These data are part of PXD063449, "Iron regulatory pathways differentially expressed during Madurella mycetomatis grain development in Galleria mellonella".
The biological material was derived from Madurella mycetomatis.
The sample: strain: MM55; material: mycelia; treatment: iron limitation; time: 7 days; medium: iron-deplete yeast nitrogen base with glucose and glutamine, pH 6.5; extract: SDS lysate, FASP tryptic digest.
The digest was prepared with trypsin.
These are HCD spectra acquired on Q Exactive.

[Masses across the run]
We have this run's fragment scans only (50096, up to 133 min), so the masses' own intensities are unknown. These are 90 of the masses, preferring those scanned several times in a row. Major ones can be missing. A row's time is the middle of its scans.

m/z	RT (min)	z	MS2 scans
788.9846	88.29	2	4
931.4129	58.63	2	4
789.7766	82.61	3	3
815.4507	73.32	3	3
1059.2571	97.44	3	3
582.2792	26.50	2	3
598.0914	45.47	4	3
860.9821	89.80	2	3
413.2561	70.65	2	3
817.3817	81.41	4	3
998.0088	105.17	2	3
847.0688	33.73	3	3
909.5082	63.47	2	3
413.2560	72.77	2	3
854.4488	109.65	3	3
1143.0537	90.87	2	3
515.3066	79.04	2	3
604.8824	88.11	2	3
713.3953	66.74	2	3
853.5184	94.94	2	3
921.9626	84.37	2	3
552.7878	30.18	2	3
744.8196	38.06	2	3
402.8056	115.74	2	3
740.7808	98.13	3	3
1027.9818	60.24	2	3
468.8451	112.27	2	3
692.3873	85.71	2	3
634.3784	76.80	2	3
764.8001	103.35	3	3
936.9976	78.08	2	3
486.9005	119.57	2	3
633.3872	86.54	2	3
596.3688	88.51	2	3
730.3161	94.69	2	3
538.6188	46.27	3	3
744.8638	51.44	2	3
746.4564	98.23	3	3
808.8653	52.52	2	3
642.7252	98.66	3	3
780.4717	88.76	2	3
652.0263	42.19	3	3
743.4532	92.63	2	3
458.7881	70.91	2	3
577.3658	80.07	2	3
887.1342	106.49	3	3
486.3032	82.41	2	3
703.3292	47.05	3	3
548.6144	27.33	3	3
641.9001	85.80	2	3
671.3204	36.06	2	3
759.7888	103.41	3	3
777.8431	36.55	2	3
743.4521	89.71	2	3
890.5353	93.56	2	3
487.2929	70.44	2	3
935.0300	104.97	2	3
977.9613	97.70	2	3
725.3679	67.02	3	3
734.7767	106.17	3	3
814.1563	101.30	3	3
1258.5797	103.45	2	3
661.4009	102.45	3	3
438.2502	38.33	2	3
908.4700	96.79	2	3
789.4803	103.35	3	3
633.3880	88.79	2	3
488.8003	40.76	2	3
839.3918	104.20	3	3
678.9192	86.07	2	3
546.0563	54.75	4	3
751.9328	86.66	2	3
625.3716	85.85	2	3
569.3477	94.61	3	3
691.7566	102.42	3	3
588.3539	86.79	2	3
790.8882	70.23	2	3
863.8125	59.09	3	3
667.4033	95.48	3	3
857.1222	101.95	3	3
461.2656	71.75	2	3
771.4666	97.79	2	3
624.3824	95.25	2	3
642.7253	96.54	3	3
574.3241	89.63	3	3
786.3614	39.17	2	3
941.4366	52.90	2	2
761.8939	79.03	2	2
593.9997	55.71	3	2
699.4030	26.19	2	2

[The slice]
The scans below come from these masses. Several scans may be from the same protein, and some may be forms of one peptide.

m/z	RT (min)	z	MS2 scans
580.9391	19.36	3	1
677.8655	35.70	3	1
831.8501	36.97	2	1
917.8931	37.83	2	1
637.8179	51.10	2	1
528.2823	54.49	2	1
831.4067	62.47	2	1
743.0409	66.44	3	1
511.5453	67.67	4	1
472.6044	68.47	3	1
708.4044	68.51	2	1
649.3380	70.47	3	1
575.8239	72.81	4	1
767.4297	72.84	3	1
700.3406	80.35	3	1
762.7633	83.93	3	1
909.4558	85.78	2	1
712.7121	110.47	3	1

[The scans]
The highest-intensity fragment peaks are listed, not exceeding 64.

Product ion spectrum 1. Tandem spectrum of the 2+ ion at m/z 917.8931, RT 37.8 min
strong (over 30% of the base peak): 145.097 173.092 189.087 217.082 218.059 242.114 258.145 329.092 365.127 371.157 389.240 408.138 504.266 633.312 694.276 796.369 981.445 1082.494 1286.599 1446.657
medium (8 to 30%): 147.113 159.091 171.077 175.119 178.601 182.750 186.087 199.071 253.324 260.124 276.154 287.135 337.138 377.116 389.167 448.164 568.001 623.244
Peaks accounted for: {"147.113": "y1 +K", "276.154": "y2 +E", "389.240": "y3 +L", "504.266": "y4 +D", "633.312": "y5 +E", "796.369": "y6 +Y", "981.445": "y8 +GQ", "1082.494": "y9 +T", "1286.599": "y11 +GF", "173.092": "b2 +TA", "260.124": "b3 +S", "389.167": "b4 +E", "258.145": "y2-H2O", "242.114": "b3-H2O", "371.157": "b4-H2O", "145.097": "a2", "186.087": "internal GQ", "189.087": "internal SE-CO", "199.071": "internal SE-H2O", "217.082": "internal SE", "218.059": "internal C(+57.02)G", "287.135": "internal TGQ", "365.127": "internal C(+57.02)GF", "377.116": "internal SEC(+57.02)", "408.138": "internal YED"}
Peptide candidates: {"TASEC(+57.02)GFTGQYEDLEK": "99%"}

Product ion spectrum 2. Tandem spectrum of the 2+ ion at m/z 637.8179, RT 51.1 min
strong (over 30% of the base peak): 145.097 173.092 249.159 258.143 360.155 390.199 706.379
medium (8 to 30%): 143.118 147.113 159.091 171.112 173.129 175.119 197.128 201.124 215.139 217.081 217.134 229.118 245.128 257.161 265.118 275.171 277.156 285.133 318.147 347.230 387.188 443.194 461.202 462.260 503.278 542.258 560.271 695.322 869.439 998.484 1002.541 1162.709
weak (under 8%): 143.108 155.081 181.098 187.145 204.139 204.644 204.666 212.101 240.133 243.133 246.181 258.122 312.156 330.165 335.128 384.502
Peaks accounted for: {"147.113": "y1 +K", "246.181": "y2 +V", "347.230": "y3 +T", "462.260": "y4 +D", "706.379": "y6 +PF", "869.439": "y7 +Y", "998.484": "y8 +E", "277.156": "b2 +YI", "249.159": "a2", "360.155": "internal PFD", "461.202": "internal PFDT", "560.271": "internal PFDTV"}
Peptide candidates: {"YIEYPFDTVK": "99%"}

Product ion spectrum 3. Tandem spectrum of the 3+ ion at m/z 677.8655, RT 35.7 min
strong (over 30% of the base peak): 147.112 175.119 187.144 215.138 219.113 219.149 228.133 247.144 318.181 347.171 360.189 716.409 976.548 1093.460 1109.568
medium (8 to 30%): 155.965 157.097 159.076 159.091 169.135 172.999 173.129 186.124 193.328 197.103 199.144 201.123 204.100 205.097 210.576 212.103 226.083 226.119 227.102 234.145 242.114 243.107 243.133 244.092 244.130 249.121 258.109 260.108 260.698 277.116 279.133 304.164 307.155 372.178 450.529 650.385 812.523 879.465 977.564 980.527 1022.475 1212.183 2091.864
Peaks accounted for: no assignments
Peptide candidates: unknown

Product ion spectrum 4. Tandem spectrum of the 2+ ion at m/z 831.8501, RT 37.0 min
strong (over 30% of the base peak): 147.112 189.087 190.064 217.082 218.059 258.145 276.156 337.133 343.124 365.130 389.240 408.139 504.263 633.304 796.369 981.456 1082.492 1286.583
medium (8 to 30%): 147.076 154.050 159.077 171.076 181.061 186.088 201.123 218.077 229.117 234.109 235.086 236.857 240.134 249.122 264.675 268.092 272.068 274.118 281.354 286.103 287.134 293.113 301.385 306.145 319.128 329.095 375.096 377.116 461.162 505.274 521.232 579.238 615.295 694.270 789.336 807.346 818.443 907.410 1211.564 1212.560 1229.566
Relative to scan 1, this peptide measures about 172.09 Da lighter. Recurring here: that scan's y2, y3, y4, y5, y6, y8, y9 and y11. Moved by the same mass: scan 1's b4 to 217.082 (b2 here).
Peaks accounted for: {"147.112": "y1 +K", "276.156": "y2 +E", "389.240": "y3 +L", "504.263": "y4 +D", "633.304": "y5 +E", "796.369": "y6 +Y", "981.456": "y8 +GQ", "1082.492": "y9 +T", "1229.566": "y10 +F", "615.295": "y10^2+", "1286.583": "y11 +G", "217.082": "b2 +SE", "377.116": "b3 +C(+57.02)", "258.145": "y2-H2O", "907.410": "y7-NH3", "1211.564": "y10-H2O", "1212.560": "y10-NH3", "189.087": "a2", "159.077": "internal TG", "186.088": "internal GQ", "190.064": "internal C(+57.02)G-CO", "201.123": "internal DL-CO", "218.059": "internal C(+57.02)G", "229.117": "internal DL", "249.122": "internal FT", "287.134": "internal TGQ", "293.113": "internal YE", "306.145": "internal GFT", "365.130": "internal C(+57.02)GF", "408.139": "internal YED"}
Peptide candidates: {"SEC(+57.02)GFTGQYEDLEK": "99%"}

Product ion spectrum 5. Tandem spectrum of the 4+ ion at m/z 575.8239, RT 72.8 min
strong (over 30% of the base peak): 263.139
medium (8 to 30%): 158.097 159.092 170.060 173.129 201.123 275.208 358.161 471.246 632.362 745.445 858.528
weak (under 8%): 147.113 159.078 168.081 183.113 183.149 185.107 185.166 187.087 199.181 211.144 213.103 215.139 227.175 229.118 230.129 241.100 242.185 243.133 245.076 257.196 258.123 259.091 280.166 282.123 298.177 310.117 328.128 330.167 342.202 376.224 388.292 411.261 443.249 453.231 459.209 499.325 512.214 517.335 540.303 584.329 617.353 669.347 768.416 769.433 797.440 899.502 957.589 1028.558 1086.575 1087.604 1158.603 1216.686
Peaks accounted for: {"147.113": "y1 +K", "275.208": "y2 +K", "388.292": "y3 +L", "517.335": "y4 +E", "632.362": "y5 +D", "745.445": "y6 +L", "858.528": "y7 +I", "957.589": "y8 +V", "258.123": "b2 +WA", "443.249": "b8^2+", "257.196": "y2-H2O", "499.325": "y4-H2O", "230.129": "a2", "280.166": "internal PLS-H2O", "298.177": "internal PLS", "330.167": "internal SLE", "342.202": "internal EVI", "358.161": "internal EEV", "411.261": "internal PLSL", "459.209": "internal SLEE", "471.246": "internal LEEV", "540.303": "internal PLSLE", "669.347": "internal PLSLEE", "159.092": "imm. W"}
Peptide candidates: {"WASTTKPLSLEEVILDELKK": "99%"}

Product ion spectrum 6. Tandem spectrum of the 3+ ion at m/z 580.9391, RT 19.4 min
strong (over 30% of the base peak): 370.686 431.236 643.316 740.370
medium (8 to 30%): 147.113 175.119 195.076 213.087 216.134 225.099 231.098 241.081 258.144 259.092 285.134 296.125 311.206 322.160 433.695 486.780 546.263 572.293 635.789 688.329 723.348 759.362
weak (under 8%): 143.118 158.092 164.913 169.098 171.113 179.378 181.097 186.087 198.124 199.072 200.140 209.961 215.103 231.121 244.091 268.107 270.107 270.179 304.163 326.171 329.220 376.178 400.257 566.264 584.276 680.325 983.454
Peaks accounted for: no assignments
Peptide candidates: none found
Several fragments fit a peptide of similar m/z: SKIQDKEGIPPDQQR, charge 3, m/z 580.31; its peaks: y1 175.119, b2 216.134, b3 329.220, y3 431.236, y4 546.263, y5 643.316, y6 740.370

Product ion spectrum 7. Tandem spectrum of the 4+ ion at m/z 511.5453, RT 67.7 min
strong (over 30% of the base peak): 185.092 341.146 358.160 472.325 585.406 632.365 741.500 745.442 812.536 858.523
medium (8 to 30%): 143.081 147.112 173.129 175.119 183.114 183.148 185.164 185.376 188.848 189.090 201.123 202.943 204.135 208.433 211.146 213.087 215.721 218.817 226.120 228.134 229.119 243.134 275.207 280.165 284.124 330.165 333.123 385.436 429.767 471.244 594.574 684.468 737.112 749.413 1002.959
Relative to scan 5, this peptide measures about 257.11 Da lighter. Shared peaks include that scan's y1, y2, y5, y6 and y7.
Peaks accounted for: {"147.112": "y1 +K", "275.207": "y2 +K", "632.365": "y5 +DEL", "745.442": "y6 +L", "858.523": "y7 +I", "429.767": "y7^2+", "189.090": "b2 +ST"}
Peptide candidates: {"STTKPLSLEEVILDELKK": "90%"}

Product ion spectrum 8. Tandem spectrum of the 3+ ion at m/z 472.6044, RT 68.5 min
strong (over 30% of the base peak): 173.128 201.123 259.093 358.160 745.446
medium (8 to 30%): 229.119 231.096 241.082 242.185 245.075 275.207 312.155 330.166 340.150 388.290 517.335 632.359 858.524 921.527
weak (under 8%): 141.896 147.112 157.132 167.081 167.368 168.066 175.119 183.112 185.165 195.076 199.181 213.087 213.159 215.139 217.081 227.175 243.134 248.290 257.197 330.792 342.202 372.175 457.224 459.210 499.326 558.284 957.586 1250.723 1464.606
Compared with scan 7, the neutral mass is about 627.36 Da lighter. The peaks in common include that scan's y1, y2, y5, y6 and y7.
Peaks accounted for: {"147.112": "y1 +K", "275.207": "y2 +K", "388.290": "y3 +L", "517.335": "y4 +E", "632.359": "y5 +D", "745.446": "y6 +L", "858.524": "y7 +I", "957.586": "y8 +V", "201.123": "b2 +SL", "330.166": "b3 +E", "459.210": "b4 +E", "558.284": "b5 +V", "257.197": "y2-H2O", "499.326": "y4-H2O", "183.112": "b2-H2O", "312.155": "b3-H2O", "173.128": "a2", "185.165": "internal VI-CO", "199.181": "internal IL-CO", "213.159": "internal VI", "215.139": "internal LE-CO", "217.081": "internal DE-CO", "227.175": "internal IL", "229.119": "internal EV", "231.096": "internal EE-CO", "241.082": "internal EE-H2O", "242.185": "internal LK", "243.134": "internal LE", "245.075": "internal DE", "259.093": "internal EE", "340.150": "internal EEV-H2O", "342.202": "internal EVI", "358.160": "internal EEV", "372.175": "internal LEE"}
Peptide candidates: {"SLEEVILDELKK": "99%"}

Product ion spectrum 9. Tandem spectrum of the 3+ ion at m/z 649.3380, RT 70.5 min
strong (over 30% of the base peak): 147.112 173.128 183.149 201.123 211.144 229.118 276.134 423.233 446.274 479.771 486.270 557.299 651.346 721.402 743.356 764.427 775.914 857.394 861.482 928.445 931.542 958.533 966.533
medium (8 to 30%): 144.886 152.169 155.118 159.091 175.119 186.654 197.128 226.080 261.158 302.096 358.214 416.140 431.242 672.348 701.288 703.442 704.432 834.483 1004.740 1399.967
Peaks accounted for: {"147.112": "y1 +K", "446.274": "y3 +WL", "721.402": "y5 +FQ", "834.483": "y6 +L", "931.542": "y7 +P", "557.299": "b5", "743.356": "b7 +GE", "857.394": "b8 +N", "928.445": "b9 +A", "211.144": "b2-NH3", "302.096": "internal N(+0.98)GE", "358.214": "internal PLF", "416.140": "internal N(+0.98)GEN", "486.270": "internal PLFQ", "672.348": "internal PLFQW", "159.091": "imm. W"}
Peptide candidates: {"KVDVN(+0.98)GENASPLFQWLK": "90%"}

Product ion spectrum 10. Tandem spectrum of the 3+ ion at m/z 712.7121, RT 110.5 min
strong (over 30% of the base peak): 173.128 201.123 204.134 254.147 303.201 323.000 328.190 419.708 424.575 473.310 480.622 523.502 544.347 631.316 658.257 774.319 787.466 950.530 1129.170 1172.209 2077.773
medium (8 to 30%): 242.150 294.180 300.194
Peaks accounted for: {"204.134": "y2 +GK", "303.201": "y3 +V", "473.310": "y5 +GI", "544.347": "y6 +A", "787.466": "y9 +GSV", "950.530": "y10 +Y", "201.123": "b2 +TV", "300.194": "b3 +V", "631.316": "b6 +MEA", "173.128": "a2", "242.150": "internal AGI"}
Peptide candidates: {"TVVMEAVEDIVYGSVAGIVGK": "90%"}

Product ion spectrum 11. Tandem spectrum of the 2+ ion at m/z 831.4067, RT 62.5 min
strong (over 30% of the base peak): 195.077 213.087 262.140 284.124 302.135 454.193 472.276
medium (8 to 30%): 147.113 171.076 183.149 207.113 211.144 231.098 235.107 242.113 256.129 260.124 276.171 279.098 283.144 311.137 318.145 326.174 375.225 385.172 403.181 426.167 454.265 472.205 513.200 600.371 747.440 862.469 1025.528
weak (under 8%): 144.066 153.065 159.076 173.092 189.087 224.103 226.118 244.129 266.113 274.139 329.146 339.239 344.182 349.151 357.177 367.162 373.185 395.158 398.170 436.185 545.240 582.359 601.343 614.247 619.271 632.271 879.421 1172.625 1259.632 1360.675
Peaks accounted for: {"147.113": "y1 +K", "262.140": "y2 +D", "375.225": "y3 +L", "472.276": "y4 +P", "600.371": "y5 +K", "747.440": "y6 +F", "862.469": "y7 +D", "1025.528": "y8 +Y", "1259.632": "y10 +SF", "1360.675": "y11 +T", "144.066": "b1 +(+42.01)-T", "231.098": "b2 +S", "302.135": "b3 +A", "403.181": "b4 +T", "244.129": "y2-H2O", "454.265": "y4-H2O", "582.359": "y5-H2O", "213.087": "b2-H2O", "284.124": "b3-H2O", "385.172": "b4-H2O", "472.205": "b5-H2O", "619.271": "b6-H2O", "274.139": "a3", "159.076": "internal SA", "171.076": "internal TS-H2O", "173.092": "internal AT", "183.149": "internal PL-CO", "189.087": "internal TS", "207.113": "internal SF-CO", "211.144": "internal PL", "235.107": "internal SF", "242.113": "internal SAT-H2O", "260.124": "internal SAT", "276.171": "internal FK", "279.098": "internal YD", "283.144": "internal FY-CO", "311.137": "internal FY", "326.174": "internal PLD", "339.239": "internal KPL", "398.170": "internal SFY", "426.167": "internal FYD", "513.200": "internal SFYD"}
Peptide candidates: {"(+42.01)-TSATSFYDFKPLDK": "99%"}

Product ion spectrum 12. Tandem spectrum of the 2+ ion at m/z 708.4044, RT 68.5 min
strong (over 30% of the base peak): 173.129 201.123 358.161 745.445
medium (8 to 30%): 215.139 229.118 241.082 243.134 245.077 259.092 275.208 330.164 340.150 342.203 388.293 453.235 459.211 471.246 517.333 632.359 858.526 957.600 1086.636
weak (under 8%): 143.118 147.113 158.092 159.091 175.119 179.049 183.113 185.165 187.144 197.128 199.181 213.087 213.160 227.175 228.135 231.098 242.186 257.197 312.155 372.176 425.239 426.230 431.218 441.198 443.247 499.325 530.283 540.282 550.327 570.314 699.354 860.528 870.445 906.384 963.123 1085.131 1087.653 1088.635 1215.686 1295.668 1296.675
The same neutral mass as scan 8, at another charge and at about the same time. Shared peaks include scan 8's y1, y2, y3, y4, y5, y6, y7 and y8.
Peaks accounted for: {"147.113": "y1 +K", "275.208": "y2 +K", "388.293": "y3 +L", "517.333": "y4 +E", "632.359": "y5 +D", "745.445": "y6 +L", "858.526": "y7 +I", "957.600": "y8 +V", "1086.636": "y9 +E", "1215.686": "y10 +E", "201.123": "b2 +SL", "330.164": "b3 +E", "459.211": "b4 +E", "257.197": "y2-H2O", "499.325": "y4-H2O", "183.113": "b2-H2O", "312.155": "b3-H2O", "441.198": "b4-H2O", "173.129": "a2", "185.165": "internal VI-CO", "199.181": "internal IL-CO", "213.160": "internal VI", "215.139": "internal LE-CO", "227.175": "internal IL", "229.118": "internal EV", "231.098": "internal EE-CO", "241.082": "internal EE-H2O", "242.186": "internal LK", "243.134": "internal LE", "245.077": "internal DE", "259.092": "internal EE", "340.150": "internal EEV-H2O", "342.203": "internal EVI", "358.161": "internal EEV", "372.176": "internal LEE", "471.246": "internal LEEV"}
Peptide candidates: {"SLEEVILDELKK": "99%"}

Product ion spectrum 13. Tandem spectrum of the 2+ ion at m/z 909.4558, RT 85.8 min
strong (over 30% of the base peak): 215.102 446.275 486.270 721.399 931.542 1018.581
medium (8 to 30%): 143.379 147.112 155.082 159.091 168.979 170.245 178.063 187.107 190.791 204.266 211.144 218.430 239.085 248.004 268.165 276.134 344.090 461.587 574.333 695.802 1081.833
Against scan 9, the neutral mass is about 128.10 Da lighter. Recurring here: that scan's y1, y3, y5 and y7.
Peaks accounted for: {"147.112": "y1 +K", "446.275": "y3 +WL", "574.333": "y4 +Q", "721.399": "y5 +F", "931.542": "y7 +PL", "215.102": "b2 +VD", "187.107": "a2", "211.144": "internal PL", "276.134": "internal FQ", "486.270": "internal PLFQ", "159.091": "imm. W"}
Peptide candidates: {"VDVN(+0.98)GENASPLFQWLK": "80%", "VDVNGEN(+0.98)ASPLFQWLK": "5%"}

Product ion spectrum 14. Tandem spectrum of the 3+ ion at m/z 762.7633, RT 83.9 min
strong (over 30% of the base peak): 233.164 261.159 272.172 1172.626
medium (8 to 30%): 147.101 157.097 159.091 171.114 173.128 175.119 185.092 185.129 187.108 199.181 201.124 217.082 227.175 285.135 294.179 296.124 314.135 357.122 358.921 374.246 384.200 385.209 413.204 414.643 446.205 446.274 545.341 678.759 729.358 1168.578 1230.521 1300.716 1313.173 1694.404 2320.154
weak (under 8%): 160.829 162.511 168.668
Peaks accounted for: {"175.119": "y1 +R", "272.172": "y2 +P", "1172.626": "y10", "1300.716": "y11 +K", "261.159": "b2 +IF", "374.246": "b3 +I", "233.164": "a2", "157.097": "internal SP-CO", "173.128": "internal LS-CO", "185.092": "internal SP", "199.181": "internal IL-CO", "201.124": "internal LS", "217.082": "internal SE", "227.175": "internal IL", "296.124": "internal PSE-H2O", "314.135": "internal PSE", "385.209": "internal LSPS", "413.204": "internal PSEV"}
Peptide candidates: {"IFILSPSEVKPTLEAFIEPR": "90%"}

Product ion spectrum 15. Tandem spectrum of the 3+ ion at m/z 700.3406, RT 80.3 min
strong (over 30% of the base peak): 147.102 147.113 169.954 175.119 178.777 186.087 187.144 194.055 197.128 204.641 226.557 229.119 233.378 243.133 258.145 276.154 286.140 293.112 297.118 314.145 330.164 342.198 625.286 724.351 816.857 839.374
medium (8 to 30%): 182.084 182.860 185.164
Peaks accounted for: {"147.113": "y1 +K", "276.154": "y2 +E", "625.286": "y5 +DAY", "724.351": "y6 +V", "839.374": "y7 +D", "186.087": "b2 +AN", "314.145": "b3 +Q", "258.145": "y2-H2O", "297.118": "b3-NH3", "286.140": "internal VDA", "330.164": "internal DTI"}
Peptide candidates: {"ANQLEVLYDTIDVDAYEK": "90%"}

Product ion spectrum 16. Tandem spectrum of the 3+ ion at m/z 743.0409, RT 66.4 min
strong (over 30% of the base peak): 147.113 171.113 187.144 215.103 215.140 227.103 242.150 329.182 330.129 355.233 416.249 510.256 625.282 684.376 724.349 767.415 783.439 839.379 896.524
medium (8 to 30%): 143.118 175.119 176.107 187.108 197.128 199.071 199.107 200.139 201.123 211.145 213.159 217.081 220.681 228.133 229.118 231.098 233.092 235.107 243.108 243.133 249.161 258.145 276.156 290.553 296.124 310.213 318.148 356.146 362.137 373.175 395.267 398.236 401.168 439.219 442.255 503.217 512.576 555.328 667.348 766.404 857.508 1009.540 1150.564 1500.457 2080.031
Relative to scan 15, the neutral mass is about 128.10 Da heavier. The peaks in common include scan 15's y1, y2, y5, y6 and y7.
Peaks accounted for: {"147.113": "y1 +K", "276.156": "y2 +E", "439.219": "y3 +Y", "510.256": "y4 +A", "625.282": "y5 +D", "724.349": "y6 +V", "839.379": "y7 +D", "200.139": "b2 +KA", "555.328": "b5 +NQL", "684.376": "b6 +E", "783.439": "b7 +V", "896.524": "b8 +L", "258.145": "y2-H2O", "667.348": "b6-NH3", "766.404": "b7-NH3", "330.129": "internal DVD", "401.168": "internal DVDA"}
Peptide candidates: {"KANQLEVLYDTIDVDAYEK": "99%"}

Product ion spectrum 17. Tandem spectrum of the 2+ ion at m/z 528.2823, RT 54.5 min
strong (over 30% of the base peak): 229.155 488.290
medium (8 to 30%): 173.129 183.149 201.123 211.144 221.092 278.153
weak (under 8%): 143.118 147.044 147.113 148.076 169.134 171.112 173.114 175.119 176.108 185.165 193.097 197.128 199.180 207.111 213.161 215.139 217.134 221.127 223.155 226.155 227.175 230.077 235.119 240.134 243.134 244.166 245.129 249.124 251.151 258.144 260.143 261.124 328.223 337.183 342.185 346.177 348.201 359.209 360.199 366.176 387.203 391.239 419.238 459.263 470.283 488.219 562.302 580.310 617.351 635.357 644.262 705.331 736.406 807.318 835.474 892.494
Peaks accounted for: {"147.113": "y1 +K", "278.153": "y2 +M", "391.239": "y3 +I", "488.290": "y4 +P", "635.357": "y5 +F", "736.406": "y6 +T", "835.474": "y7 +V", "892.494": "y8 +G", "221.092": "b2 +YG", "260.143": "y2-H2O", "261.124": "y2-NH3", "470.283": "y4-H2O", "193.097": "a2", "240.134": "internal GVT-H2O", "258.144": "internal GVT", "342.185": "internal PIM", "346.177": "internal TFP", "459.263": "internal TFPI"}
Peptide candidates: {"YGVTFPIMK": "99%"}

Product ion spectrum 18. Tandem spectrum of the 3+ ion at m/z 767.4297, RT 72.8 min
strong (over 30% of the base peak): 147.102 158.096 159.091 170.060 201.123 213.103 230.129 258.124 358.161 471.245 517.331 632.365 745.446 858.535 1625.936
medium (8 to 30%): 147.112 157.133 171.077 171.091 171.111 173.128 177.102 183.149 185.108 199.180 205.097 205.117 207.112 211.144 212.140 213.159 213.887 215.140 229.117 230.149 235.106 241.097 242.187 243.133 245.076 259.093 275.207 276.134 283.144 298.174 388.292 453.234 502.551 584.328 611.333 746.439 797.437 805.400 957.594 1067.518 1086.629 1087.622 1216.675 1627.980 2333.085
Same neutral mass as scan 5, in a different charge state and at about the same time. Recurring here: that scan's y1, y2, y3, y4, y5, y6, y7 and y8.
Peaks accounted for: {"147.112": "y1 +K", "275.207": "y2 +K", "388.292": "y3 +L", "517.331": "y4 +E", "632.365": "y5 +D", "745.446": "y6 +L", "858.535": "y7 +I", "957.594": "y8 +V", "1086.629": "y9 +E", "1625.936": "y14", "258.124": "b2 +WA", "230.129": "a2", "298.174": "internal PLS", "358.161": "internal EEV", "471.245": "internal LEEV", "159.091": "imm. W"}
Peptide candidates: {"WASTTKPLSLEEVILDELKK": "99%"}

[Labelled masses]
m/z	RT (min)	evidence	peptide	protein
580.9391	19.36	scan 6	unassigned	-
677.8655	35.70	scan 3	unassigned	-
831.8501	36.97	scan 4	SEC(+57.02)GFTGQYEDLEK	Glutathione peroxidase (A0A175W2T3)
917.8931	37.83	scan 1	TASEC(+57.02)GFTGQYEDLEK	Glutathione peroxidase (A0A175W2T3)
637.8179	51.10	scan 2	YIEYPFDTVK	Amino-acid transporter arg-13 (A0A175W358)
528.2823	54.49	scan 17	YGVTFPIMK	Glutathione peroxidase (A0A175W2T3)
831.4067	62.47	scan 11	(+42.01)-TSATSFYDFKPLDK	Glutathione peroxidase (A0A175W2T3)
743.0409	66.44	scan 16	KANQLEVLYDTIDVDAYEK	SEC14 cytosolic factor (A0A175VV67)
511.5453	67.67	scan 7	STTKPLSLEEVILDELKK	Glutathione peroxidase (A0A175W2T3)
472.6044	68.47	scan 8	SLEEVILDELKK	Glutathione peroxidase (A0A175W2T3)
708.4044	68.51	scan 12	SLEEVILDELKK	Glutathione peroxidase (A0A175W2T3)
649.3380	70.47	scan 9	KVDVN(+0.98)GENASPLFQWLK	Glutathione peroxidase (A0A175W2T3)
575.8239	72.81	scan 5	WASTTKPLSLEEVILDELKK	Glutathione peroxidase (A0A175W2T3)
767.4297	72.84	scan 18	WASTTKPLSLEEVILDELKK	Glutathione peroxidase (A0A175W2T3)
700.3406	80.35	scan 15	ANQLEVLYDTIDVDAYEK	SEC14 cytosolic factor (A0A175VV67)
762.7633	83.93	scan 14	IFILSPSEVKPTLEAFIEPR	SEC14 cytosolic factor (A0A175VV67)
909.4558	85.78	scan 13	VDVN(+0.98)GENASPLFQWLK (uncertain)	Glutathione peroxidase (A0A175W2T3)
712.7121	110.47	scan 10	TVVMEAVEDIVYGSVAGIVGK	Amino-acid transporter arg-13 (A0A175W358)

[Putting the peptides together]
- Scans 1, 4, 5, 7, 8, 9, 11, 12, 13, 17 and 18: 9 peptides of Glutathione peroxidase (MMYC01_208534, A0A175W2T3). These scans cover residues 2-15, 35-50, 92-117 and 148-167 of its 167 residues.
- Scans 2 and 10: 2 peptides of Amino-acid transporter arg-13 (MMYC01_205055, A0A175W358). These scans cover residues 31-61 of its 356 residues.
- Scans 14, 15 and 16: 3 peptides of SEC14 cytosolic factor (MMYC01_207015, A0A175VV67). These scans cover residues 87-105 and 263-282 of its 447 residues.